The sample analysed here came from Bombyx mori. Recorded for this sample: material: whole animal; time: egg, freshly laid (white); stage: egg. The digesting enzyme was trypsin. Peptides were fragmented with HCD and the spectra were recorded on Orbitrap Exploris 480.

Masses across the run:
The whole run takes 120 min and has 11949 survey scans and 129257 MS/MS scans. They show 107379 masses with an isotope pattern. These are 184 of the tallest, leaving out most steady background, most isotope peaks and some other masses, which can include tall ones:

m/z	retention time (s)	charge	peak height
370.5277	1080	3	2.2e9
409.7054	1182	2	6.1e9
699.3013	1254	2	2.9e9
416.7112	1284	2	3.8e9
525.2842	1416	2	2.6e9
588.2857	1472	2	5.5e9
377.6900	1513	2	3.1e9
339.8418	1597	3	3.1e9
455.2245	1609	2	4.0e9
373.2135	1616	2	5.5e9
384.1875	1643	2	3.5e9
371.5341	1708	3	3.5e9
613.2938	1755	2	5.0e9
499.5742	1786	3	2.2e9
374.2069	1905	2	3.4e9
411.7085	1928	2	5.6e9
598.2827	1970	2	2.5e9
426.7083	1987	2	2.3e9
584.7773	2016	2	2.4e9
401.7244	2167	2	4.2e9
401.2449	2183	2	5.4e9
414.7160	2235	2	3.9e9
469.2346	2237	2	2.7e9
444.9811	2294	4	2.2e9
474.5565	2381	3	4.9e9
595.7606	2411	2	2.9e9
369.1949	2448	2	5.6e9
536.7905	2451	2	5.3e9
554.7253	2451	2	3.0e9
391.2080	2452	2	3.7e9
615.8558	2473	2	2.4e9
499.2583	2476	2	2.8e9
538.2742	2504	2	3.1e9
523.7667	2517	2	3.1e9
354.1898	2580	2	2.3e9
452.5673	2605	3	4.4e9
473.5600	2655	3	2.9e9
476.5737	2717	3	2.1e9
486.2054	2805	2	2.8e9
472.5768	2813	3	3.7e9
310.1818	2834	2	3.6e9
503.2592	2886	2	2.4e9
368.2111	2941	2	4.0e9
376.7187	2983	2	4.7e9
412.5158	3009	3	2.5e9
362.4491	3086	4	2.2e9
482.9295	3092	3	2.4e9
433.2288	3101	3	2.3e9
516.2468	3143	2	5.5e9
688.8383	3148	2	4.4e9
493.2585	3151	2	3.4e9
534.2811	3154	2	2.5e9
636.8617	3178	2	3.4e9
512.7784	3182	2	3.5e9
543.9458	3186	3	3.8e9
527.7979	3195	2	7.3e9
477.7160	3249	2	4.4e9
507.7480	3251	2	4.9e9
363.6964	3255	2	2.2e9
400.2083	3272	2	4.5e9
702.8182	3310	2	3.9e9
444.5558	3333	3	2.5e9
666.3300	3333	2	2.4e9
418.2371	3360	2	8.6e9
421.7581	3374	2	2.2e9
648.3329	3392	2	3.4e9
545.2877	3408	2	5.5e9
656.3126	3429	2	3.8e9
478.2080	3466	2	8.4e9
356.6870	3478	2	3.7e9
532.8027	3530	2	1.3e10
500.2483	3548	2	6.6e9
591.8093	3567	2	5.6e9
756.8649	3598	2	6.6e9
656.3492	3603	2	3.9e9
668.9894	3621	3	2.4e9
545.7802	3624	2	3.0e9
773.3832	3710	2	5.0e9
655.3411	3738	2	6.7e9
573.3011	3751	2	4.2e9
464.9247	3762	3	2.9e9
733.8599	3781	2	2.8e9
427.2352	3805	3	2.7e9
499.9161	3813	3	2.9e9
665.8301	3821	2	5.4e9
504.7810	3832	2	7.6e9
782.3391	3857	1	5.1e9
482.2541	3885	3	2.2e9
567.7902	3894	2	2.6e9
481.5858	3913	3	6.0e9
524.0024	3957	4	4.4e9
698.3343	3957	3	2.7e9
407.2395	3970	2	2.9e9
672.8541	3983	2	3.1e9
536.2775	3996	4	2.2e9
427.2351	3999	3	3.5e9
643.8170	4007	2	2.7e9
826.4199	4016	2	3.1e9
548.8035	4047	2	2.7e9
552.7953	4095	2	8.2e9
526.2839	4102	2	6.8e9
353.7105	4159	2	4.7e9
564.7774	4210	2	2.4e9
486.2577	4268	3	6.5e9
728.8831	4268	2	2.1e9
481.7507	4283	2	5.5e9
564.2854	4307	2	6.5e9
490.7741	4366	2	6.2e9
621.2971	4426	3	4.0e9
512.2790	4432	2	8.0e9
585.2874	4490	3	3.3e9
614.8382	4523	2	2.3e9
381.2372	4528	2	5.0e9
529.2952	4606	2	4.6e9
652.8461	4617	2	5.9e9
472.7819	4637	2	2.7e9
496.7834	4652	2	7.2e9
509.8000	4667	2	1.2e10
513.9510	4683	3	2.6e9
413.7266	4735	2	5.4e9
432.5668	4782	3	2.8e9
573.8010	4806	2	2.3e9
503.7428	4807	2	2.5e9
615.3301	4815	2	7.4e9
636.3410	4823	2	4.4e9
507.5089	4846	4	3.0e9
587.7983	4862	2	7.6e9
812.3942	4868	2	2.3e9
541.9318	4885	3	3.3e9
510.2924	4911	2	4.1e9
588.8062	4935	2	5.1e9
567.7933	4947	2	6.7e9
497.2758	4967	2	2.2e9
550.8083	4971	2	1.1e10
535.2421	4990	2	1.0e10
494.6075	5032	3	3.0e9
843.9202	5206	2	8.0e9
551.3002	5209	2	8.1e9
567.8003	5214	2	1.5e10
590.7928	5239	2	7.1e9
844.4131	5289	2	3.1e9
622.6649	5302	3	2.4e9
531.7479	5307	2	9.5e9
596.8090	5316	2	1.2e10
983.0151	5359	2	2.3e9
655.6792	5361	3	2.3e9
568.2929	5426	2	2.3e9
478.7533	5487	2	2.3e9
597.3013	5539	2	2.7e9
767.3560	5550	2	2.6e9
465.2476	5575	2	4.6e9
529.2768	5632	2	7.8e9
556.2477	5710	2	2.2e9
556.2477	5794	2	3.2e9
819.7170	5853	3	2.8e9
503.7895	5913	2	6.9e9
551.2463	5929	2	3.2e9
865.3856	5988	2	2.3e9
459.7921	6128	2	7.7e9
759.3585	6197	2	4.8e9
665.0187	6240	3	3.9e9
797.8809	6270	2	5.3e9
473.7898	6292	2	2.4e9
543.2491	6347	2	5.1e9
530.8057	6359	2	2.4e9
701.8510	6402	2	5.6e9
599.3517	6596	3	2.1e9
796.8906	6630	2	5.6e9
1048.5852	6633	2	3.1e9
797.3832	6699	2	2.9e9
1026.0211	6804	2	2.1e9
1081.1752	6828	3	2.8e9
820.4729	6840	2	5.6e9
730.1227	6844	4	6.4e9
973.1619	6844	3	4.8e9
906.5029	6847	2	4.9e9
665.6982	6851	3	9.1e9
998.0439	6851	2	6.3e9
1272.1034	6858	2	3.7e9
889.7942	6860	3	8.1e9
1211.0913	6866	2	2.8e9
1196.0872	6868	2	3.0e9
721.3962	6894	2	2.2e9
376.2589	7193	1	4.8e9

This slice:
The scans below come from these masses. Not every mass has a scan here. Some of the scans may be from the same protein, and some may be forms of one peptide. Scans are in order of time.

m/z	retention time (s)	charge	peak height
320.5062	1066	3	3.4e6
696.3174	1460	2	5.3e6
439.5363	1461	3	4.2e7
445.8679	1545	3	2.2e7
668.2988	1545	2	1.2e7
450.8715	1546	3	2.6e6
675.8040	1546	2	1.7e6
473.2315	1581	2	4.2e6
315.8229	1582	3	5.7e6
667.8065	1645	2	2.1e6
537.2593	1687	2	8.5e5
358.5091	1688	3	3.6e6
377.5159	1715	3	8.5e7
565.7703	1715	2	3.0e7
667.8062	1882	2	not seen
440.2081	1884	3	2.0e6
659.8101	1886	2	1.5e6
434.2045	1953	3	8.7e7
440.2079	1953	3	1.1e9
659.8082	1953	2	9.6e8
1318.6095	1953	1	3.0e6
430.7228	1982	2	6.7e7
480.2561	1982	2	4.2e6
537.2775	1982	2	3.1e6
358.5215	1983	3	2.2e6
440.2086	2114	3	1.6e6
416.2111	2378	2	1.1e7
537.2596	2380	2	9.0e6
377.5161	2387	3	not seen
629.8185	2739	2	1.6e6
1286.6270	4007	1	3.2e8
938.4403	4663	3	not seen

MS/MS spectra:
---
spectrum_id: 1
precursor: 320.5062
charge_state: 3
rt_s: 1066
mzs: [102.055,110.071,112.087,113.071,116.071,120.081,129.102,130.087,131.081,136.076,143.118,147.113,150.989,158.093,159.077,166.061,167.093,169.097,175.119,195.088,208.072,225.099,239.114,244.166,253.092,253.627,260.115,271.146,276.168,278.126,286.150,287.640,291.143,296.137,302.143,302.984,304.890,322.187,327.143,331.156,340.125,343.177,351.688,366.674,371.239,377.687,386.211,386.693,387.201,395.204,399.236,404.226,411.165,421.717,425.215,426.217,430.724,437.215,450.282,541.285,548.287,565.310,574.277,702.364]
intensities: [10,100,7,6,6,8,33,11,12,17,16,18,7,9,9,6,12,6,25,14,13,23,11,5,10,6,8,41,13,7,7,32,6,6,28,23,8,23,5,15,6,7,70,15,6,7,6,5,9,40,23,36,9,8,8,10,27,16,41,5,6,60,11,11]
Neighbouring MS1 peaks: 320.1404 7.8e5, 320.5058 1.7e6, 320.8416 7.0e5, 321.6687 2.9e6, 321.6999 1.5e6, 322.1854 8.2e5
Marked peaks: 147.113 (y1 +K); 450.282 (y3 +FR); 565.310 (y4 +D); 702.364 (y5 +H); 351.688 (y5^2); 430.724 (y7^2 +AS); 395.204 (b4); 129.102 (y1-H2O); 130.087 (y1-NH3); 548.287 (y4-NH3); 343.177 (y5-NH3^2); 386.693 (y6-NH3^2); 421.717 (y7-H2O^2); 143.118 (a2); 131.081 (internal AS-CO); 159.077 (internal AS); 225.099 (internal SH); 253.092 (internal HD); 278.126 (internal ASH-H2O); 296.137 (internal ASH); 340.125 (internal SHD); 411.165 (internal ASHD); 110.071 (H immonium); 112.087 (R-NH3 immonium); 120.081 (F immonium)
Interpretation: VASHDFRK (prob. 98%)
Source protein: Egg-specific protein (693022, Q17219)

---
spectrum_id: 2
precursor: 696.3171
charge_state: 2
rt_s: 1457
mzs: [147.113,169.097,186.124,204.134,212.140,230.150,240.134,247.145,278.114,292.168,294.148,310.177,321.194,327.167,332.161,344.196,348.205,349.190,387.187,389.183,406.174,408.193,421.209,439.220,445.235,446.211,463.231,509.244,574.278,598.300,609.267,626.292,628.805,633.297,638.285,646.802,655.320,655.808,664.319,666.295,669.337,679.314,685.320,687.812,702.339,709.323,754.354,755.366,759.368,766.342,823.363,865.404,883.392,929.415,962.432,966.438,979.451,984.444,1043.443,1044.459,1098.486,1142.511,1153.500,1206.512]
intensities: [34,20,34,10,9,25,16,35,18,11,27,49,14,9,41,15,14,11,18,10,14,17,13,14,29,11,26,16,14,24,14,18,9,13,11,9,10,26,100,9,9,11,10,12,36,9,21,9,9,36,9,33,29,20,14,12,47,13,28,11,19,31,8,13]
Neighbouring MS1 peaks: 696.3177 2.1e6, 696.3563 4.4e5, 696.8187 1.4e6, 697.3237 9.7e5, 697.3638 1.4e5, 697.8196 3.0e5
Marked peaks: 147.113 (y1 +K); 294.148 (y2 +M[Oxidation]); 408.193 (y3 +N); 509.244 (y4 +T); 638.285 (y5 +E); 709.323 (y6 +A); 766.342 (y7 +G); 929.415 (y8 +Y); 1043.443 (y9 +N); 1206.512 (y10 +Y); 349.190 (b2 +K[Carbamidomethyl]Y); 463.231 (b3 +N); 626.292 (b4 +Y); 754.354 (b6 +GA); 883.392 (b7 +E); 984.444 (b8 +T); 1098.486 (b9 +N); 230.150 (y2-CH4SO); 344.196 (y3-CH4SO); 702.339 (y7-CH4SO); 865.404 (y8-CH4SO); 979.451 (y9-CH4SO); 1142.511 (y10-CH4SO); 332.161 (b2-NH3); 446.211 (b3-NH3); 609.267 (b4-NH3); 666.295 (b5-NH3); 966.438 (b8-H2O); 321.194 (a2); 598.300 (a4); 664.319 (p-CH4SO^2); 687.812 (p-NH3^2); 406.174 (internal NYGA)
Interpretation: K[Carbamidomethyl]YNYGAETNM[Oxidation]K (prob. 60%); or [Carbamidomethyl]-KYNYGAETNM[Oxidation]K (prob. 25%)
Too few site-determining ions to place the modification firmly.
Source protein: Egg-specific protein (693022, Q17219)

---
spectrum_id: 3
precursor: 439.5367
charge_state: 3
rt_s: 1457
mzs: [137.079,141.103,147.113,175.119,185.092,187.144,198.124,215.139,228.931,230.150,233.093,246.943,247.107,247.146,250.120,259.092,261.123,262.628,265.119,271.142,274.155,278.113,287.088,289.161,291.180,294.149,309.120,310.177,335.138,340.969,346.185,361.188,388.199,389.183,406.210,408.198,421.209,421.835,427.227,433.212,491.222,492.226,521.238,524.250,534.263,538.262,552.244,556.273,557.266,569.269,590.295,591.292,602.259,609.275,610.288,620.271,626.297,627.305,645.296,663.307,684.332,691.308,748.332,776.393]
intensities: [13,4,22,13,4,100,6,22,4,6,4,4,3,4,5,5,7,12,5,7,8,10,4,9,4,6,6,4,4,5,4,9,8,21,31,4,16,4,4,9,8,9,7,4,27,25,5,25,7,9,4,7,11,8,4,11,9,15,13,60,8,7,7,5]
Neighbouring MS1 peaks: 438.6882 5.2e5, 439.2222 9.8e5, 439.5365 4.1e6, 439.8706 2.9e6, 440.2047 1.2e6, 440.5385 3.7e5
Marked peaks: 147.113 (y1 +K); 294.149 (y2 +M[Oxidation]); 408.198 (y3 +N); 620.271 (y5 +ET[Dehydrated]); 691.308 (y6 +A); 748.332 (y7 +G); 406.210 (b3 +KYN); 569.269 (b4 +Y); 626.297 (b5 +G); 230.150 (y2-CH4SO); 556.273 (y5-CH4SO); 602.259 (y5-H2O); 684.332 (y7-CH4SO); 274.155 (b2-H2O); 388.199 (b3-H2O); 389.183 (b3-NH3); 552.244 (b4-NH3); 609.275 (b5-NH3); 335.138 (internal NYG)
Interpretation: KYNYGAET[Dehydrated]NM[Oxidation]K (prob. 80%); or KYNYGAE[Dehydrated]TNM[Oxidation]K (prob. 10%)
Too few site-determining ions to place the modification firmly.
Source protein: Egg-specific protein (693022, Q17219)

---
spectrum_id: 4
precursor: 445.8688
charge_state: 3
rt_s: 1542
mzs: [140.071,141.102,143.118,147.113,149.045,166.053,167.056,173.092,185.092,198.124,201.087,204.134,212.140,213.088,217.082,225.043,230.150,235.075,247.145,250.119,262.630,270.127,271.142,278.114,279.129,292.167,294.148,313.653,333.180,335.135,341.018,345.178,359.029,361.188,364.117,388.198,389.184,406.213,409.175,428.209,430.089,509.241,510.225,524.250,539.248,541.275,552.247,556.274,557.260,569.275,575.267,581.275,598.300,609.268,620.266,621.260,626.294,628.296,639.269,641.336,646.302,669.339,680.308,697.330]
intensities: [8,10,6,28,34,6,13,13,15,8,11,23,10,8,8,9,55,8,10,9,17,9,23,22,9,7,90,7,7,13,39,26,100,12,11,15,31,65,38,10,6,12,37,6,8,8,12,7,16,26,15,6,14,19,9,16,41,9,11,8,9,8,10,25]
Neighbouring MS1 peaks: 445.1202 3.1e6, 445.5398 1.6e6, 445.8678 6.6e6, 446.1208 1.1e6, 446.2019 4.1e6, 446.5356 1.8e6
Marked peaks: 147.113 (y1 +K); 294.148 (y2 +M[Oxidation]); 409.175 (y3 +N[Deamidated]); 510.225 (y4 +T); 639.269 (y5 +E); 292.167 (b2 +KY); 406.213 (b3 +N); 569.275 (b4 +Y); 626.294 (b5 +G); 313.653 (b5^2); 697.330 (b6 +A); 230.150 (y2-CH4SO); 345.178 (y3-CH4SO); 575.267 (y5-CH4SO); 621.260 (y5-H2O); 388.198 (b3-H2O); 389.184 (b3-NH3); 552.247 (b4-NH3); 609.268 (b5-NH3); 680.308 (b6-NH3); 541.275 (a4); 598.300 (a5); 669.339 (a6); 173.092 (internal AE-CO); 201.087 (internal AE); 217.082 (internal TN[Deamidated]); 250.119 (internal YN-CO); 278.114 (internal YN); 335.135 (internal NYG); 364.117 (internal TN[Deamidated]M[Oxidation])
Interpretation: KYNYGAETN[Deamidated]M[Oxidation]K (prob. 99%)
Source protein: Egg-specific protein (693022, Q17219)

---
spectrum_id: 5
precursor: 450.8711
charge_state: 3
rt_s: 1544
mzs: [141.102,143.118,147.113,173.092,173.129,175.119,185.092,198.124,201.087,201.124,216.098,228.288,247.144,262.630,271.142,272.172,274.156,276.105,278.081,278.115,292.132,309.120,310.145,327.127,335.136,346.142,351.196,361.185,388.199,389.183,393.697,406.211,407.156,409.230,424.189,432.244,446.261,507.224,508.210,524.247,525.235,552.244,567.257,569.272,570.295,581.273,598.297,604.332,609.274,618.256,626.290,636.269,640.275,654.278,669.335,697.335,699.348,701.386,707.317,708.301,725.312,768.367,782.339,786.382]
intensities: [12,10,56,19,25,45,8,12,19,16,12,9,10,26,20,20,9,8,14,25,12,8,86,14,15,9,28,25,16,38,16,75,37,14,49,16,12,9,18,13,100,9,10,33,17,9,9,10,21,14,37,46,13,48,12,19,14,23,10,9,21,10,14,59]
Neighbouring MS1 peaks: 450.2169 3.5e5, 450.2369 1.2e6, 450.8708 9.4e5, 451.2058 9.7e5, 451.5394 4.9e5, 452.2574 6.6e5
Compared with scan 4, this peptide measures about 15.01 Da heavier. Shared peaks include scan 4's b3, b4, b5, b6 and y1. Shifted by that mass: scan 4's y3 to 424.189, y4 to 525.235, y5 to 654.278.
Marked peaks: 147.113 (y1 +K); 310.145 (y2 +M[Dioxidation]); 424.189 (y3 +N); 525.235 (y4 +T); 654.278 (y5 +E); 725.312 (y6 +A); 782.339 (y7 +G); 406.211 (b3 +KYN); 569.272 (b4 +Y); 626.290 (b5 +G); 697.335 (b6 +A); 292.132 (y2-H2O); 407.156 (y3-NH3); 507.224 (y4-H2O); 508.210 (y4-NH3); 636.269 (y5-H2O); 707.317 (y6-H2O); 274.156 (b2-H2O); 388.199 (b3-H2O); 389.183 (b3-NH3); 552.244 (b4-NH3); 609.274 (b5-NH3); 598.297 (a5); 669.335 (a6); 173.092 (internal AE-CO); 201.087 (internal AE); 216.098 (internal TN); 278.081 (internal NM[Dioxidation]); 278.115 (internal YN); 335.136 (internal NYG)
Interpretation: KYNYGAETNM[Dioxidation]K (prob. 90%)
Source protein: Egg-specific protein (693022, Q17219)

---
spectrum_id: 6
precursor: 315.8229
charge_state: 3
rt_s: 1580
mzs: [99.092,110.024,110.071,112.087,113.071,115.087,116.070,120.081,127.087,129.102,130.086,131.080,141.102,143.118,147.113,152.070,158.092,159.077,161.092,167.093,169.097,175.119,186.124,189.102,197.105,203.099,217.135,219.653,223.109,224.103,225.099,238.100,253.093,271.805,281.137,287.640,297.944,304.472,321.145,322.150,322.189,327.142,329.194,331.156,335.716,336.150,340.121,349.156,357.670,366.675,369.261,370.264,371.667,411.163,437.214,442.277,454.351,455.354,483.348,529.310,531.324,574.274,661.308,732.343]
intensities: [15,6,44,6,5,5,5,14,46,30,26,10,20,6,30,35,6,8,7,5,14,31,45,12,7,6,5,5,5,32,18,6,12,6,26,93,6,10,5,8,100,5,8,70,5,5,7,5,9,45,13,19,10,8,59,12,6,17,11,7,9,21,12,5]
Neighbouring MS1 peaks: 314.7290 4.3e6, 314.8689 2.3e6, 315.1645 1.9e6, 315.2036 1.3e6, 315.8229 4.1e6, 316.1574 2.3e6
Marked peaks: 175.119 (y1 +R); 322.189 (y2 +F); 437.214 (y3 +D); 574.274 (y4 +H); 287.640 (y4^2); 661.308 (y5 +S); 331.156 (y5^2); 732.343 (y6 +A); 366.675 (y6^2); 158.092 (y1-NH3); 322.150 (y5-H2O^2); 357.670 (y6-H2O^2); 186.124 (a2); 131.080 (internal AS-CO); 159.077 (internal AS); 197.105 (internal SH-CO); 225.099 (internal SH); 253.093 (internal HD); 411.163 (internal ASHD); 110.071 (H immonium); 112.087 (R-NH3 immonium); 120.081 (F immonium)
Interpretation: NVASHDFR (prob. 99%)
Source protein: Egg-specific protein (693022, Q17219)

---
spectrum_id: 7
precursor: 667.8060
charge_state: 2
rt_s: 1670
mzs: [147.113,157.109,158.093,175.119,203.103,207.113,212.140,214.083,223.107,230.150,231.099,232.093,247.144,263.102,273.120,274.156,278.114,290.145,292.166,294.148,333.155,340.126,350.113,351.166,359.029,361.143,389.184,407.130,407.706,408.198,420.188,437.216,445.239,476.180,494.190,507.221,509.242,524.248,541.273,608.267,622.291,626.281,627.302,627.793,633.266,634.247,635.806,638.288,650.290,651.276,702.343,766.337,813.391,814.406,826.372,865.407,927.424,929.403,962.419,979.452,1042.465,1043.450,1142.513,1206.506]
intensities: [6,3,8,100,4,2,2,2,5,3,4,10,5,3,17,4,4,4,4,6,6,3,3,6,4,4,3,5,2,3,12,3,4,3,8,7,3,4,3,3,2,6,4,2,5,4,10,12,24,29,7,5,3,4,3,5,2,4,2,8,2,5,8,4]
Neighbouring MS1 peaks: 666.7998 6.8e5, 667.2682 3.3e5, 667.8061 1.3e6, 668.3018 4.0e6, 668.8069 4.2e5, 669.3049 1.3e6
Compared with scan 4, the neutral mass is about 0.99 Da lighter. Shared peaks include scan 4's b2, y1 and y2. Shifted by that mass: that scan's y3 to 408.198, y4 to 509.242, y5 to 638.288.
Marked peaks: 147.113 (y1 +K); 294.148 (y2 +M[Oxidation]); 408.198 (y3 +N); 509.242 (y4 +T); 638.288 (y5 +E); 766.337 (y7 +GA); 929.403 (y8 +Y); 1043.450 (y9 +N); 1206.506 (y10 +Y); 292.166 (b2 +KY); 826.372 (b7); 927.424 (b8 +T); 230.150 (y2-CH4SO); 445.239 (y4-CH4SO); 702.343 (y7-CH4SO); 865.407 (y8-CH4SO); 979.452 (y9-CH4SO); 1142.513 (y10-CH4SO); 274.156 (b2-H2O); 389.184 (b3-NH3); 635.806 (p-CH4SO^2)
Interpretation: KYNYGAETNM[Oxidation]K (prob. 90%)
Source protein: Egg-specific protein (693022, Q17219)

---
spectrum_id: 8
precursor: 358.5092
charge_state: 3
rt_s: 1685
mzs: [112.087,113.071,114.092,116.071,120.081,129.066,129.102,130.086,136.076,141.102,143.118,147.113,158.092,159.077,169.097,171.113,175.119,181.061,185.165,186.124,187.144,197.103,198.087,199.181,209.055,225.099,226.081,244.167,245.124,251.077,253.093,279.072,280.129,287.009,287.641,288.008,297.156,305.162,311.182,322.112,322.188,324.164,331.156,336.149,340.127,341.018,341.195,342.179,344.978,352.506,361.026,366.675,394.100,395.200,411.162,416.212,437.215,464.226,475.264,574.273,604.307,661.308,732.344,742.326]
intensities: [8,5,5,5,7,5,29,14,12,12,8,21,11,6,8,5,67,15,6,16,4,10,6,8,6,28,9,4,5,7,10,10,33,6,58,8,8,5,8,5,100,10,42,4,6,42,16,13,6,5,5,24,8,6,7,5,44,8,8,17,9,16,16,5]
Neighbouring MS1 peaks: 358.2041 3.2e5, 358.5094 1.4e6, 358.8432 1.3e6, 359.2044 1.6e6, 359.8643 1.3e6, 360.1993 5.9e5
Relative to scan 6, this peptide measures about 128.06 Da heavier. The peaks in common include that scan's y2, y3, y4, y4^2, y5, y5^2, y6 and y6^2.
Marked peaks: 175.119 (y1 +R); 322.188 (y2 +F); 437.215 (y3 +D); 574.273 (y4 +H); 287.641 (y4^2); 661.308 (y5 +S); 331.156 (y5^2); 732.344 (y6 +A); 366.675 (y6^2); 416.212 (y7^2 +V); 342.179 (b3 +QNV); 158.092 (y1-NH3); 305.162 (y2-NH3); 464.226 (y8-H2O^2); 225.099 (b2-H2O); 226.081 (b2-NH3); 324.164 (b3-H2O); 395.200 (b4-H2O); 352.506 (p-H2O^3); 143.118 (internal VA-CO); 159.077 (internal AS); 171.113 (internal VA); 253.093 (internal HD); 340.127 (internal SHD); 411.162 (internal ASHD); 112.087 (R-NH3 immonium); 120.081 (F immonium)
Interpretation: QNVASHDFR (prob. 99%)
Source protein: Egg-specific protein (693022, Q17219)

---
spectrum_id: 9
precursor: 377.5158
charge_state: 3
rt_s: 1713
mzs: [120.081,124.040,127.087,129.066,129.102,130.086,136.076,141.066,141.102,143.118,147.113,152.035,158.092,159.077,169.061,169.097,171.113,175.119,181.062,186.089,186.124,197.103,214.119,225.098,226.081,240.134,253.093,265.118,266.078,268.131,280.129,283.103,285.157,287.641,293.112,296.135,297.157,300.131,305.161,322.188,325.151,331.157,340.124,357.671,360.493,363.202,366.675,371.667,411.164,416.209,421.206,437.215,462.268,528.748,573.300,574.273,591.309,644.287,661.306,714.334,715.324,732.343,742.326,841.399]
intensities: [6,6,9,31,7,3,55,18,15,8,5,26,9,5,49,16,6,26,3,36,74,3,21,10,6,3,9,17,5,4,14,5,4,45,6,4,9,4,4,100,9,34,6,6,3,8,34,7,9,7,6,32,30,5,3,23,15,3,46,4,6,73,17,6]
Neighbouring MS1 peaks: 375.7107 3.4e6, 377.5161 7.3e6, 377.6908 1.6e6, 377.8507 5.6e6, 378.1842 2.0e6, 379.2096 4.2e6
Compared with scan 8, the neutral mass is about 57.02 Da heavier. Shared peaks include scan 8's y3, y4, y4^2, y5, y5^2, y6, y6^2 and y7^2.
Marked peaks: 175.119 (y1 +R); 322.188 (y2 +F); 437.215 (y3 +D); 574.273 (y4 +H); 287.641 (y4^2); 661.306 (y5 +S); 331.157 (y5^2); 732.343 (y6 +A); 366.675 (y6^2); 416.209 (y7^2 +V); 186.089 (b2 +GQ); 300.131 (b3 +N); 305.161 (y2-NH3); 714.334 (y6-H2O); 357.671 (y6-H2O^2); 528.748 (y9-NH3^2); 169.061 (b2-NH3); 283.103 (b3-NH3); 158.092 (a2); 141.066 (internal AS-H2O); 143.118 (internal VA-CO); 159.077 (internal AS); 171.113 (internal VA); 186.124 (internal NV-CO); 197.103 (internal SH-CO); 214.119 (internal NV); 225.098 (internal SH); 253.093 (internal HD); 285.157 (internal NVA); 296.135 (internal ASH); 340.124 (internal SHD); 411.164 (internal ASHD); 120.081 (F immonium)
Interpretation: GQNVASHDFR (prob. 99%)
Source protein: Egg-specific protein (693022, Q17219)

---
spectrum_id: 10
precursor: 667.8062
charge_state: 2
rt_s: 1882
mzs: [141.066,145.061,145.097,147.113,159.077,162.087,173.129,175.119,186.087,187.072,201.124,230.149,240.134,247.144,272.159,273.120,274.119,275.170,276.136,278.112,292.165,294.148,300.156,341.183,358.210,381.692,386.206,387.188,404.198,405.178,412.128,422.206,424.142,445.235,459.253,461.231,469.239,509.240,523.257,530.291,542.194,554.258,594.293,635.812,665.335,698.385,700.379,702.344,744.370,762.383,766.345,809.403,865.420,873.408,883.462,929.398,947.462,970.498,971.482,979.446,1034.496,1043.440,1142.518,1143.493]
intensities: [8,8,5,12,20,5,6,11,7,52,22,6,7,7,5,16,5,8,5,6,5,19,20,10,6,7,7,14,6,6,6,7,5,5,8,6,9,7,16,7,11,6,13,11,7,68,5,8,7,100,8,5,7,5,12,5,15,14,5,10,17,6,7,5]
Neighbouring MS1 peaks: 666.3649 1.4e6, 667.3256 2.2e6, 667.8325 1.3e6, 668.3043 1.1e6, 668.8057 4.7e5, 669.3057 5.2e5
Same precursor as scan 7, but 4 min later. The peaks in common include scan 7's b2, y1, y2, y4, y7, y8 and y9.
Marked peaks: 147.113 (y1 +K); 294.148 (y2 +M[Oxidation]); 509.240 (y4 +TN); 766.345 (y7 +GAE); 929.398 (y8 +Y); 1043.440 (y9 +N); 292.165 (b2 +KY); 230.149 (y2-CH4SO); 276.136 (y2-H2O); 702.344 (y7-CH4SO); 979.446 (y9-CH4SO); 405.178 (b7-NH3^2)
Interpretation: KYNYGAETNM[Oxidation]K (prob. 90%)
Source protein: Egg-specific protein (693022, Q17219)
Probable second peptide in the scan: GEISGQPAATQM[Oxidation]K, charge 2, m/z 667.32; its peaks: 187.072 (b2); 300.156 (b3); 387.188 (b4); 422.206 (y3); 523.257 (y4); 594.293 (y5); 762.383 (y7); 947.462 (y9); 1034.496 (y10)

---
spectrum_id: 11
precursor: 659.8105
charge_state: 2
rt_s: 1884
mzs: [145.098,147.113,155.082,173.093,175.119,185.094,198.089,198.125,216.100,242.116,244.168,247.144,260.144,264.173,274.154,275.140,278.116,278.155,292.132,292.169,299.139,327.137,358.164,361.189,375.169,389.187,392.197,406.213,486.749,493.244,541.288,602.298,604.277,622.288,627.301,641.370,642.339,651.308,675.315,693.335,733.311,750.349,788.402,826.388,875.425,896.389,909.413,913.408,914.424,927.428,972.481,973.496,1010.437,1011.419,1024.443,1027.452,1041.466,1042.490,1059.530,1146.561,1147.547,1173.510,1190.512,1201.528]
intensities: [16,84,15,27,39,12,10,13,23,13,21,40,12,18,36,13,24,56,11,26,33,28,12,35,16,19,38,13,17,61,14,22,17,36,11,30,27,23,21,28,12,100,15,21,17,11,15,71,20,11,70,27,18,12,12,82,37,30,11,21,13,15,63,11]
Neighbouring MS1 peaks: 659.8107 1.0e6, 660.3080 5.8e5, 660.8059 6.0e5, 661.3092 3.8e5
Relative to scan 7, this peptide measures about 15.99 Da lighter. Recurring here: scan 7's b2, b7, b8 and y1. Moved by the same mass: scan 7's y2 to 278.155, y3 to 392.197, y4 to 493.244, y5 to 622.288, y7 to 750.349.
Marked peaks: 147.113 (y1 +K); 278.155 (y2 +M); 392.197 (y3 +N); 493.244 (y4 +T); 622.288 (y5 +E); 693.335 (y6 +A); 750.349 (y7 +G); 913.408 (y8 +Y); 1027.452 (y9 +N); 1190.512 (y10 +Y); 292.169 (b2 +KY); 406.213 (b3 +N); 826.388 (b7); 927.428 (b8 +T); 1041.466 (b9 +N); 260.144 (y2-H2O); 375.169 (y3-NH3); 604.277 (y5-H2O); 675.315 (y6-H2O); 733.311 (y7-NH3); 896.389 (y8-NH3); 1010.437 (y9-NH3); 1173.510 (y10-NH3); 274.154 (b2-H2O); 275.140 (b2-NH3); 389.187 (b3-NH3); 909.413 (b8-H2O); 1024.443 (b9-NH3); 264.173 (a2); 198.089 (internal TN-H2O); 216.100 (internal TN); 278.116 (internal YN); 292.132 (internal YGA)
Interpretation: KYNYGAETNMK (prob. 99%)
Source protein: Egg-specific protein (693022, Q17219)

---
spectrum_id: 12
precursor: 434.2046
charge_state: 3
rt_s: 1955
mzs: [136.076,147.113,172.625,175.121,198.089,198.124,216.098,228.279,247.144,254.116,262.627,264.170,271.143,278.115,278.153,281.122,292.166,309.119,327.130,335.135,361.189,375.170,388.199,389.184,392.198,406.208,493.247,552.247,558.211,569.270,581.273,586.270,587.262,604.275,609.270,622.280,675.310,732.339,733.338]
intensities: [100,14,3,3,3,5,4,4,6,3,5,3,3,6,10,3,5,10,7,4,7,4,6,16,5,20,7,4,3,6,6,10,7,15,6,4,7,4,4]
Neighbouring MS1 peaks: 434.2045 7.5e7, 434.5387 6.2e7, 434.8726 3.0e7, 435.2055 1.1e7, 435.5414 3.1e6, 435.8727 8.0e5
Against scan 11, this peptide measures about 18.01 Da lighter. The peaks in common include that scan's b2, b3, y1, y2, y3 and y4. Shifted by that mass: scan 11's y5 to 604.275, y6 to 675.310, y7 to 732.339.
Marked peaks: 147.113 (y1 +K); 278.153 (y2 +M); 392.198 (y3 +N); 493.247 (y4 +T); 604.275 (y5 +E[Dehydrated]); 675.310 (y6 +A); 732.339 (y7 +G); 292.166 (b2 +KY); 406.208 (b3 +N); 569.270 (b4 +Y); 375.170 (y3-NH3); 586.270 (y5-H2O); 388.199 (b3-H2O); 389.184 (b3-NH3); 552.247 (b4-NH3); 609.270 (b5-NH3); 264.170 (a2); 198.089 (internal TN-H2O); 216.098 (internal TN); 278.115 (internal YN); 309.119 (internal E[Dehydrated]TN-H2O); 327.130 (internal E[Dehydrated]TN); 335.135 (internal NYG); 136.076 (Y immonium)
Interpretation: KYNYGAE[Dehydrated]TNMK (prob. 80%); or KYNYGAET[Dehydrated]NMK (prob. 10%)
Too few site-determining ions to place the modification firmly.
Source protein: Egg-specific protein (693022, Q17219)

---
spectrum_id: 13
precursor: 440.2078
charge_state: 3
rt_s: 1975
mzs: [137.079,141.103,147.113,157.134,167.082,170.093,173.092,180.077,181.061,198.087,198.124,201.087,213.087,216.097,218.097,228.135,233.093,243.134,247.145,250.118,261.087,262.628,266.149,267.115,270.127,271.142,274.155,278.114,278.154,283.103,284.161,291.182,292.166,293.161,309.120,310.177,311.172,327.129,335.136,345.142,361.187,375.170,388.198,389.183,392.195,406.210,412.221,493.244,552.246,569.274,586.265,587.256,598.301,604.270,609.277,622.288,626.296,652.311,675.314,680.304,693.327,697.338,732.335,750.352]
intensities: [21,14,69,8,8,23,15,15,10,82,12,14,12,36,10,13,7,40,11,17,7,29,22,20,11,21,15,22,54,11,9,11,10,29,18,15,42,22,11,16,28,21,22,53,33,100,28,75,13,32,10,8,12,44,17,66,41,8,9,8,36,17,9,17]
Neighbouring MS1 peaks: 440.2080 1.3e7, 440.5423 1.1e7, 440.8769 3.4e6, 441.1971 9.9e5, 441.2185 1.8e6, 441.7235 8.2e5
Same neutral mass as scan 11, in a different charge state, but 2 min later. Recurring here: that scan's b3, y1, y2, y3, y4, y5, y6 and y7.
Marked peaks: 147.113 (y1 +K); 278.154 (y2 +M); 392.195 (y3 +N); 493.244 (y4 +T); 622.288 (y5 +E); 693.327 (y6 +A); 750.352 (y7 +G); 292.166 (b2 +KY); 406.210 (b3 +N); 569.274 (b4 +Y); 626.296 (b5 +G); 697.338 (b6 +A); 375.170 (y3-NH3); 604.270 (y5-H2O); 675.314 (y6-H2O); 732.335 (y7-H2O); 587.256 (y10-NH3^2); 274.155 (b2-H2O); 388.198 (b3-H2O); 389.183 (b3-NH3); 552.246 (b4-NH3); 680.304 (b6-NH3); 598.301 (a5); 173.092 (internal AE-CO); 198.087 (internal TN-H2O); 201.087 (internal AE); 216.097 (internal TN); 250.118 (internal YN-CO); 278.114 (internal YN); 327.129 (internal ETN-H2O); 335.136 (internal NYG); 345.142 (internal ETN)
Interpretation: KYNYGAETNMK (prob. 99%)
Source protein: Egg-specific protein (693022, Q17219)

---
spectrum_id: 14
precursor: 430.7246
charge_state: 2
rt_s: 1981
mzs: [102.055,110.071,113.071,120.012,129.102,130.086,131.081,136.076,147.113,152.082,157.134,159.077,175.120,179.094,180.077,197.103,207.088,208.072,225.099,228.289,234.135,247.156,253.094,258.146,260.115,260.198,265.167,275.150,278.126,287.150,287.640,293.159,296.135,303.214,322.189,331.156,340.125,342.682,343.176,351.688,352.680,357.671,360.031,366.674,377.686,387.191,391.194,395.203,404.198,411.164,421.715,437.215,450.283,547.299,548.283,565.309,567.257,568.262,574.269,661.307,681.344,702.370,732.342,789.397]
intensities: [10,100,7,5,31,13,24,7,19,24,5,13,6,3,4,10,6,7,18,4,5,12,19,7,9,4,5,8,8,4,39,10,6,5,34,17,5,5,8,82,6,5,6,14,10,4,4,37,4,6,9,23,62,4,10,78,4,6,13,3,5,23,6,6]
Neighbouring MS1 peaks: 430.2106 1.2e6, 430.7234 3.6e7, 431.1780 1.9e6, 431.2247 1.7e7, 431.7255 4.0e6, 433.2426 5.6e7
Relative to scan 1, this peptide measures about 99.06 Da lighter. Recurring here: that scan's y1, y3, y4, y5 and y5^2. Shifted by that mass: scan 1's b4 to 296.135 (b3 here).
Marked peaks: 147.113 (y1 +K); 303.214 (y2 +R); 450.283 (y3 +F); 565.309 (y4 +D); 702.370 (y5 +H); 351.688 (y5^2); 789.397 (y6 +S); 395.203 (y6^2); 159.077 (b2 +AS); 296.135 (b3 +H); 411.164 (b4 +D); 357.671 (b6^2 +FR); 129.102 (y1-H2O); 130.086 (y1-NH3); 547.299 (y4-H2O); 548.283 (y4-NH3); 342.682 (y5-H2O^2); 343.176 (y5-NH3^2); 278.126 (b3-H2O); 131.081 (a2); 421.715 (p-H2O^2); 197.103 (internal SH-CO); 207.088 (internal SH-H2O); 225.099 (internal SH); 253.094 (internal HD); 340.125 (internal SHD); 110.071 (H immonium)
Interpretation: ASHDFRK (prob. 99%)
Source protein: Egg-specific protein (693022, Q17219)

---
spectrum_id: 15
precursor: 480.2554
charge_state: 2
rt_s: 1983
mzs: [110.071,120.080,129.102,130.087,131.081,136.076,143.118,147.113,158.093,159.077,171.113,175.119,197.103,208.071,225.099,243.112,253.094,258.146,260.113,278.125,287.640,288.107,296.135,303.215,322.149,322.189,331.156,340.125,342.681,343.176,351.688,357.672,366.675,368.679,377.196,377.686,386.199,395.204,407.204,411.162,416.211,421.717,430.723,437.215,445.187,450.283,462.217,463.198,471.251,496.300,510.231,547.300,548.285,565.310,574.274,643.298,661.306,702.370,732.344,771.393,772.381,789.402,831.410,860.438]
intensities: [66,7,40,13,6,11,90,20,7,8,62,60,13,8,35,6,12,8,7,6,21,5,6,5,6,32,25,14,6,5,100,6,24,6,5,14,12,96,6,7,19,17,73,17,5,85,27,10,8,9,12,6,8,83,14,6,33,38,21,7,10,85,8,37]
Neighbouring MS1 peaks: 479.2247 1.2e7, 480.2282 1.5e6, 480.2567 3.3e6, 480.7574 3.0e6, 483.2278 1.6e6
Same neutral mass as scan 1, at another charge, but 15 min later. The peaks in common include scan 1's b4, y1, y3, y4, y5, y5^2 and y7^2.
Marked peaks: 147.113 (y1 +K); 303.215 (y2 +R); 450.283 (y3 +F); 565.310 (y4 +D); 702.370 (y5 +H); 351.688 (y5^2); 789.402 (y6 +S); 860.438 (y7 +A); 430.723 (y7^2); 171.113 (b2 +VA); 258.146 (b3 +S); 395.204 (b4 +H); 510.231 (b5 +D); 407.204 (b7^2 +FR); 129.102 (y1-H2O); 130.087 (y1-NH3); 547.300 (y4-H2O); 548.285 (y4-NH3); 342.681 (y5-H2O^2); 343.176 (y5-NH3^2); 771.393 (y6-H2O); 772.381 (y6-NH3); 386.199 (y6-H2O^2); 421.717 (y7-H2O^2); 377.196 (b4-H2O); 143.118 (a2); 471.251 (p-H2O^2); 131.081 (internal AS-CO); 159.077 (internal AS); 197.103 (internal SH-CO); 225.099 (internal SH); 253.094 (internal HD); 278.125 (internal ASH-H2O); 296.135 (internal ASH); 340.125 (internal SHD); 411.162 (internal ASHD); 110.071 (H immonium); 120.080 (F immonium)
Interpretation: VASHDFRK (prob. 99%)
Source protein: Egg-specific protein (693022, Q17219)

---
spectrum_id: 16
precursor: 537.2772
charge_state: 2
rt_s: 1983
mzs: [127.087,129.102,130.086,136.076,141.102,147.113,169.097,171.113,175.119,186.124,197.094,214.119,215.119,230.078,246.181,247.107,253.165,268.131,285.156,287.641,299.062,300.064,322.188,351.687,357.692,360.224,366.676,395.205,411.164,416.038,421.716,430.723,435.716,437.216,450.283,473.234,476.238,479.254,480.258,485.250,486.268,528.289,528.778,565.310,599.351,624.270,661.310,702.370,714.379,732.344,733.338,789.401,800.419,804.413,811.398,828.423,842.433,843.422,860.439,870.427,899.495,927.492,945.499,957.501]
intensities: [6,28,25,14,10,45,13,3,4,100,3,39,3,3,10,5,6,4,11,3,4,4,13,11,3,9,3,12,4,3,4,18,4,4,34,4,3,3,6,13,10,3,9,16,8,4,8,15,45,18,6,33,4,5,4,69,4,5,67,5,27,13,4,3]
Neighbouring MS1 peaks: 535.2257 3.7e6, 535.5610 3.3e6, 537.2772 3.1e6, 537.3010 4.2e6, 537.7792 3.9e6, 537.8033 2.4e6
Relative to scan 1, this peptide measures about 114.04 Da heavier. Recurring here: that scan's y1, y3, y4, y5, y5^2 and y7^2.
Marked peaks: 147.113 (y1 +K); 450.283 (y3 +FR); 565.310 (y4 +D); 702.370 (y5 +H); 351.687 (y5^2); 789.401 (y6 +S); 395.205 (y6^2); 860.439 (y7 +A); 430.723 (y7^2); 480.258 (y8^2 +V); 214.119 (b2 +NV); 285.156 (b3 +A); 624.270 (b6 +SHD); 129.102 (y1-H2O); 130.086 (y1-NH3); 842.433 (y7-H2O); 421.716 (y7-H2O^2); 197.094 (b2-NH3); 268.131 (b3-NH3); 186.124 (a2); 171.113 (internal VA); 411.164 (internal ASHD)
Interpretation: NVASHDFRK (prob. 99%)
Source protein: Egg-specific protein (693022, Q17219)

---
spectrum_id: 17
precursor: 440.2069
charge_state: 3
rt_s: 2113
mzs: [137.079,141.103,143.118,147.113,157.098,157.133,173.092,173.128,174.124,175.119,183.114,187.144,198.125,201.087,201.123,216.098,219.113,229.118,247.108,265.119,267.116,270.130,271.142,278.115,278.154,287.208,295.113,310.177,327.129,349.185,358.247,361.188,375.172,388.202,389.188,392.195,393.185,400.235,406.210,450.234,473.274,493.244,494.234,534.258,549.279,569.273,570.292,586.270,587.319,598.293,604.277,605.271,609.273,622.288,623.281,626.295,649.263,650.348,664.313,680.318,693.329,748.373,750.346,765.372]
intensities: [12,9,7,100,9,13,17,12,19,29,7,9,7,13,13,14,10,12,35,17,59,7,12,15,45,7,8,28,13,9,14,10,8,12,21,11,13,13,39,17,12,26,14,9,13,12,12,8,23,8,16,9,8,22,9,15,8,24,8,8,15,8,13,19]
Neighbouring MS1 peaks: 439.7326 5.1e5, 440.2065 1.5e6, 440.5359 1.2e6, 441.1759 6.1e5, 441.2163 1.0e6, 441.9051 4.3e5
Same precursor as scan 13, but 2 min later. Recurring here: scan 13's b5, y1, y2, y3, y4, y5, y6 and y7.
Marked peaks: 147.113 (y1 +K); 278.154 (y2 +M); 392.195 (y3 +N); 493.244 (y4 +T); 622.288 (y5 +E); 693.329 (y6 +A); 750.346 (y7 +G); 406.210 (b3 +KYN); 569.273 (b4 +Y); 626.295 (b5 +G); 375.172 (y3-NH3); 604.277 (y5-H2O); 388.202 (b3-H2O); 609.273 (b5-NH3)
Interpretation: KYNYGAETNMK (prob. 99%)
Source protein: Egg-specific protein (693022, Q17219)

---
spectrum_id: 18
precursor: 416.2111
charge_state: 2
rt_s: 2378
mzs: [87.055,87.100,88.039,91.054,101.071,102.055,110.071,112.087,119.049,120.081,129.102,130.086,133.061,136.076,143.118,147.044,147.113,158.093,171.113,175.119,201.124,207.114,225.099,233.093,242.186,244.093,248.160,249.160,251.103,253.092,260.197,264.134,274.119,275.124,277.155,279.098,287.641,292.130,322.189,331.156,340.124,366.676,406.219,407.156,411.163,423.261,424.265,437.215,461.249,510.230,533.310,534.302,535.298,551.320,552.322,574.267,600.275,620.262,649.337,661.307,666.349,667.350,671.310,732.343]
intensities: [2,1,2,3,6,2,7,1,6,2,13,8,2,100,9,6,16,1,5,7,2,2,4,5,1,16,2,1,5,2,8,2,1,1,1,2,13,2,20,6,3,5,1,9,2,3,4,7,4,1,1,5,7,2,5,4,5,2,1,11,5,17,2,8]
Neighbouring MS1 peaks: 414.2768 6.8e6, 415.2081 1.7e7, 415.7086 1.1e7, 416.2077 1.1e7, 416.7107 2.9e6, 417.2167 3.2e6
Relative to scan 6, the neutral mass is about 114.04 Da lighter. The peaks in common include scan 6's y1, y2, y3, y4^2, y5, y5^2, y6 and y6^2.
Marked peaks: 175.119 (y1 +R); 322.189 (y2 +F); 437.215 (y3 +D); 287.641 (y4^2 +H); 661.307 (y5 +S); 331.156 (y5^2); 732.343 (y6 +A); 366.676 (y6^2); 171.113 (b2 +VA); 510.230 (b5 +SHD); 158.093 (y1-NH3); 143.118 (a2); 340.124 (internal SHD); 411.163 (internal ASHD); 88.039 (D immonium); 110.071 (H immonium); 112.087 (R-NH3 immonium); 120.081 (F immonium)
Interpretation: VASHDFR (prob. 99%)
Source protein: Egg-specific protein (693022, Q17219)

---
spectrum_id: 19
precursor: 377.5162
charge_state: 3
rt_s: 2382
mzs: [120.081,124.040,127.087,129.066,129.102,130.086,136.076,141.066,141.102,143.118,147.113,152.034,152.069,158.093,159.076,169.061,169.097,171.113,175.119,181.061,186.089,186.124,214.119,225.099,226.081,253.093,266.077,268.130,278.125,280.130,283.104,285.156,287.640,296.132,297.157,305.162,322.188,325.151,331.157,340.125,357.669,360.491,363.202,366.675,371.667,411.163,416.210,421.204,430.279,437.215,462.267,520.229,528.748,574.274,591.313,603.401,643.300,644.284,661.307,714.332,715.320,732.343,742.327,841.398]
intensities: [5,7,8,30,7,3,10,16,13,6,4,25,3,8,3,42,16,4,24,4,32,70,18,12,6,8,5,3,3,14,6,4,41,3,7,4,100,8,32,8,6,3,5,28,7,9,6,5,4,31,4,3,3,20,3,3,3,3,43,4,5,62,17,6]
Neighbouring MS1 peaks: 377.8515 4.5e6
The same precursor as scan 9, but 11 min later. Shared peaks include scan 9's y3, y4, y4^2, y5, y5^2, y6, y6^2 and y7^2.
Marked peaks: 175.119 (y1 +R); 322.188 (y2 +F); 437.215 (y3 +D); 574.274 (y4 +H); 287.640 (y4^2); 661.307 (y5 +S); 331.157 (y5^2); 732.343 (y6 +A); 366.675 (y6^2); 416.210 (y7^2 +V); 186.089 (b2 +GQ); 305.162 (y2-NH3); 643.300 (y5-H2O); 644.284 (y5-NH3); 714.332 (y6-H2O); 715.320 (y6-NH3); 357.669 (y6-H2O^2); 528.748 (y9-NH3^2); 169.061 (b2-NH3); 283.104 (b3-NH3); 158.093 (a2); 141.066 (internal AS-H2O); 143.118 (internal VA-CO); 159.076 (internal AS); 171.113 (internal VA); 186.124 (internal NV-CO); 214.119 (internal NV); 225.099 (internal SH); 253.093 (internal HD); 285.156 (internal NVA); 340.125 (internal SHD); 411.163 (internal ASHD); 120.081 (F immonium)
Interpretation: GQNVASHDFR (prob. 99%)
Source protein: Egg-specific protein (693022, Q17219)

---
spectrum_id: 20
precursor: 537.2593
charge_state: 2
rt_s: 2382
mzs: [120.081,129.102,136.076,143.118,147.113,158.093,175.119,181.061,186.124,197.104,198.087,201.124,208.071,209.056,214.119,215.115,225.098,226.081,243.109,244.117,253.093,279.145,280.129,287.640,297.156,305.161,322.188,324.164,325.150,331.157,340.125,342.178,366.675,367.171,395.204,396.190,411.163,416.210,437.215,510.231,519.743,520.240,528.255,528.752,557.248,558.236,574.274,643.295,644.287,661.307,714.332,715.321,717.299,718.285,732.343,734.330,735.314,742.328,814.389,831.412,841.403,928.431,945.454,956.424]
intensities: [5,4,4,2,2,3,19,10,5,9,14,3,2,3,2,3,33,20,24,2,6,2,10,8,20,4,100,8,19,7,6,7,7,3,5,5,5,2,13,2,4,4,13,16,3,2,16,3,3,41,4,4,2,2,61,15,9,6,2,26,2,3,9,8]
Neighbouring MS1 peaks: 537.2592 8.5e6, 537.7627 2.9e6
Same neutral mass as scan 8, in a different charge state, but 12 min later. Recurring here: scan 8's y3, y4, y4^2, y5, y5^2, y6, y6^2 and y7^2.
Marked peaks: 175.119 (y1 +R); 322.188 (y2 +F); 437.215 (y3 +D); 574.274 (y4 +H); 287.640 (y4^2); 661.307 (y5 +S); 331.157 (y5^2); 732.343 (y6 +A); 366.675 (y6^2); 831.412 (y7 +V); 416.210 (y7^2); 945.454 (y8 +N); 243.109 (b2 +QN); 342.178 (b3 +V); 158.093 (y1-NH3); 305.161 (y2-NH3); 557.248 (y4-NH3); 643.295 (y5-H2O); 714.332 (y6-H2O); 715.321 (y6-NH3); 814.389 (y7-NH3); 928.431 (y8-NH3); 225.098 (b2-H2O); 226.081 (b2-NH3); 324.164 (b3-H2O); 325.150 (b3-NH3); 395.204 (b4-H2O); 396.190 (b4-NH3); 735.314 (b7-NH3); 215.115 (a2); 528.255 (p-H2O^2); 528.752 (p-NH3^2); 186.124 (internal NV-CO); 214.119 (internal NV); 253.093 (internal HD); 340.125 (internal SHD); 411.163 (internal ASHD); 120.081 (F immonium)
Interpretation: QNVASHDFR (prob. 99%)
Source protein: Egg-specific protein (693022, Q17219)

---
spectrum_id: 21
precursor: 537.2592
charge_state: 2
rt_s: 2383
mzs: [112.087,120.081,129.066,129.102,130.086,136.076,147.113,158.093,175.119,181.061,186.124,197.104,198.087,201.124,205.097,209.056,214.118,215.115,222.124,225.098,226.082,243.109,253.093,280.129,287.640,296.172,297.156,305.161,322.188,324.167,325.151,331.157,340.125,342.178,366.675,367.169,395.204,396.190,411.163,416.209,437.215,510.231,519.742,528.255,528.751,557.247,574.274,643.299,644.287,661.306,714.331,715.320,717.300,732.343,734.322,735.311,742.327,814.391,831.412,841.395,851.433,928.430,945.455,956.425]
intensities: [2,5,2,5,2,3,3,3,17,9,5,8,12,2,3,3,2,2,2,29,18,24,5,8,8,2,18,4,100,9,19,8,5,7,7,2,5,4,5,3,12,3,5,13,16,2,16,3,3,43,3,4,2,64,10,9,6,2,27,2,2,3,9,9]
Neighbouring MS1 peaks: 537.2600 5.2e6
Same precursor as scan 20 and at about the same time. The peaks in common include that scan's y4^2, y5, y5^2, y6, y6^2, y7, y7^2 and y8.
Marked peaks: 175.119 (y1 +R); 322.188 (y2 +F); 437.215 (y3 +D); 574.274 (y4 +H); 287.640 (y4^2); 661.306 (y5 +S); 331.157 (y5^2); 732.343 (y6 +A); 366.675 (y6^2); 831.412 (y7 +V); 416.209 (y7^2); 945.455 (y8 +N); 243.109 (b2 +QN); 342.178 (b3 +V); 158.093 (y1-NH3); 305.161 (y2-NH3); 557.247 (y4-NH3); 643.299 (y5-H2O); 714.331 (y6-H2O); 715.320 (y6-NH3); 814.391 (y7-NH3); 928.430 (y8-NH3); 225.098 (b2-H2O); 226.082 (b2-NH3); 324.167 (b3-H2O); 325.151 (b3-NH3); 395.204 (b4-H2O); 396.190 (b4-NH3); 734.322 (b7-H2O); 735.311 (b7-NH3); 215.115 (a2); 528.255 (p-H2O^2); 528.751 (p-NH3^2); 186.124 (internal NV-CO); 214.118 (internal NV); 253.093 (internal HD); 340.125 (internal SHD); 411.163 (internal ASHD); 112.087 (R-NH3 immonium); 120.081 (F immonium)
Interpretation: QNVASHDFR (prob. 99%)
Source protein: Egg-specific protein (693022, Q17219)

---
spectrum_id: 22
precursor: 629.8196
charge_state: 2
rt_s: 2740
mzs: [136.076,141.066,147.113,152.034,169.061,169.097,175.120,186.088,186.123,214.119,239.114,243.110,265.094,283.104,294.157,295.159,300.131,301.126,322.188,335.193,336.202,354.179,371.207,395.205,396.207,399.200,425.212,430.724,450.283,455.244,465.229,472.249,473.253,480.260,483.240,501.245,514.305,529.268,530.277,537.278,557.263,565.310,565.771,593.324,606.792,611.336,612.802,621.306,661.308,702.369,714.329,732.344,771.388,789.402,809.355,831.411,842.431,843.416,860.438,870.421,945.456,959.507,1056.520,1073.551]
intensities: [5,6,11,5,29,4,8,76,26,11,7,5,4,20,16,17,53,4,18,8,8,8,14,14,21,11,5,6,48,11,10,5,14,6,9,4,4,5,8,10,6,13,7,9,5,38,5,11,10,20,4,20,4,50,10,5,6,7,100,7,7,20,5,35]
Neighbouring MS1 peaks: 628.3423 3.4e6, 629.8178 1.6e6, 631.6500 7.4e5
Compared with scan 19, this peptide measures about 128.10 Da heavier. Recurring here: scan 19's b2. Moved by the same mass, divided by the ion's charge: that scan's y2 to 450.283 (y3 here), y3 to 565.310 (y4 here), y4 to 702.369 (y5 here), y5 to 789.402 (y6 here), y5^2 to 395.205 (y6^2 here).
Marked peaks: 147.113 (y1 +K); 450.283 (y3 +FR); 565.310 (y4 +D); 702.369 (y5 +H); 789.402 (y6 +S); 395.205 (y6^2); 860.438 (y7 +A); 430.724 (y7^2); 959.507 (y8 +V); 480.260 (y8^2); 1073.551 (y9 +N); 537.278 (y9^2); 186.088 (b2 +GQ); 300.131 (b3 +N); 399.200 (b4 +V); 557.263 (b6 +AS); 809.355 (b8 +HD); 771.388 (y6-H2O); 842.431 (y7-H2O); 843.416 (y7-NH3); 1056.520 (y9-NH3); 169.061 (b2-NH3); 283.104 (b3-NH3); 371.207 (a4); 621.306 (p-NH3^2); 186.123 (internal NV-CO); 214.119 (internal NV); 243.110 (internal QN)
Interpretation: GQNVASHDFRK (prob. 99%)
Source protein: Egg-specific protein (693022, Q17219)

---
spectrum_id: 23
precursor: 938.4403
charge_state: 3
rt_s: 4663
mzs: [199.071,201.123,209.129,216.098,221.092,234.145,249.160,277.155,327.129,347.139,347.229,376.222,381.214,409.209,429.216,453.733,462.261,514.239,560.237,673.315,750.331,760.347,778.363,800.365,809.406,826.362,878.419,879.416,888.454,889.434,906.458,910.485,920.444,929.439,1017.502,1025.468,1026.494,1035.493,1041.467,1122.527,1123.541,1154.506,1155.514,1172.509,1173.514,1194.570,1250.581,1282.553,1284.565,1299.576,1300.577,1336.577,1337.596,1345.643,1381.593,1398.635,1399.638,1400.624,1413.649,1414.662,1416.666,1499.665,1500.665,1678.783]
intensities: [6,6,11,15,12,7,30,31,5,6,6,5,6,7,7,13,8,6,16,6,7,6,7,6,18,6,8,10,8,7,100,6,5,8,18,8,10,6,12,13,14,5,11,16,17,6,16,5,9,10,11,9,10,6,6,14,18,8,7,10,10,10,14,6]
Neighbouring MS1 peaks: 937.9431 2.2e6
Marked peaks: 234.145 (y2 +SK); 347.229 (y3 +L); 462.261 (y4 +D); 809.406 (y7 +PSY); 906.458 (y8 +P); 453.733 (y8^2); 1035.493 (y9 +E); 1122.527 (y10 +S); 1250.581 (y12 +GA); 1413.649 (y13 +Y); 826.362 (b7); 1041.467 (b9 +TN); 1172.509 (b10 +M); 1300.577 (b11 +K); 888.454 (y8-H2O); 889.434 (y8-NH3); 1017.502 (y9-H2O); 1154.506 (b10-H2O); 216.098 (internal GAS); 347.139 (internal TNM); 560.237 (internal PPSYD); 1155.514 (b10-H2O 13C); 1173.514 (b10 13C); 1414.662 (y13 13C)
Interpretation: KYNYGAETNMKVYGASEPPSYDLSK at M+1 (prob. 98%)
Source protein: Egg-specific protein (693022, Q17219)

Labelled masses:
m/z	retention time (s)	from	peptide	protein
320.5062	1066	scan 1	VASHDFRK	Egg-specific protein (Q17219)
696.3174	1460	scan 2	K[Carbamidomethyl]YNYGAETNM[Oxidation]K (site uncertain)	Egg-specific protein (Q17219)
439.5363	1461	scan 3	KYNYGAET[Dehydrated]NM[Oxidation]K (site uncertain)	Egg-specific protein (Q17219)
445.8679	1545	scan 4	KYNYGAETN[Deamidated]M[Oxidation]K	Egg-specific protein (Q17219)
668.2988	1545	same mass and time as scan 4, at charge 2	KYNYGAETN[Deamidated]M[Oxidation]K	Egg-specific protein (Q17219)
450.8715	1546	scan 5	KYNYGAETNM[Dioxidation]K	Egg-specific protein (Q17219)
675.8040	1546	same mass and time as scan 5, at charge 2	KYNYGAETNM[Dioxidation]K	Egg-specific protein (Q17219)
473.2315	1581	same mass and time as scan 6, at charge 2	NVASHDFR	Egg-specific protein (Q17219)
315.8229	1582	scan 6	NVASHDFR	Egg-specific protein (Q17219)
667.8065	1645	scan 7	KYNYGAETNM[Oxidation]K	Egg-specific protein (Q17219)
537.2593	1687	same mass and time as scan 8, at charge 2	QNVASHDFR	Egg-specific protein (Q17219)
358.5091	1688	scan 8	QNVASHDFR	Egg-specific protein (Q17219)
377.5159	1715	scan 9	GQNVASHDFR	Egg-specific protein (Q17219)
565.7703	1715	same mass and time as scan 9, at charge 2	GQNVASHDFR	Egg-specific protein (Q17219)
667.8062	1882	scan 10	KYNYGAETNM[Oxidation]K	Egg-specific protein (Q17219)
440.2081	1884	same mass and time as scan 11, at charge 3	KYNYGAETNMK	Egg-specific protein (Q17219)
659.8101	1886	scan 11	KYNYGAETNMK	Egg-specific protein (Q17219)
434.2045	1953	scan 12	KYNYGAE[Dehydrated]TNMK (site uncertain)	Egg-specific protein (Q17219)
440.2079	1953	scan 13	KYNYGAETNMK	Egg-specific protein (Q17219)
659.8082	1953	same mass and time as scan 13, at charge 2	KYNYGAETNMK	Egg-specific protein (Q17219)
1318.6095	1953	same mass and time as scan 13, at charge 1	KYNYGAETNMK	Egg-specific protein (Q17219)
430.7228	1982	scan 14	ASHDFRK	Egg-specific protein (Q17219)
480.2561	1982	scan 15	VASHDFRK	Egg-specific protein (Q17219)
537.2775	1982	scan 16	NVASHDFRK	Egg-specific protein (Q17219)
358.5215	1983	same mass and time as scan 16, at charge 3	NVASHDFRK	Egg-specific protein (Q17219)
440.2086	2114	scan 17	KYNYGAETNMK	Egg-specific protein (Q17219)
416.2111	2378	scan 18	VASHDFR	Egg-specific protein (Q17219)
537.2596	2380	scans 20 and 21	QNVASHDFR	Egg-specific protein (Q17219)
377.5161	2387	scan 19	GQNVASHDFR	Egg-specific protein (Q17219)
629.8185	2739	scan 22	GQNVASHDFRK	Egg-specific protein (Q17219)
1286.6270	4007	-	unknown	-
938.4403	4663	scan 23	KYNYGAETNMKVYGASEPPSYDLSK at M+1	Egg-specific protein (Q17219)

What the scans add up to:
- Scans 1, 2, 3, 4, 5, 6, 7, 8, 9, 10, 11, 12, 13, 14, 15, 16, 17, 18, 19, 20, 21, 22 and 23: 10 peptides of Egg-specific protein (693022, Q17219). These scans cover residues 455-489 of its 559 residues.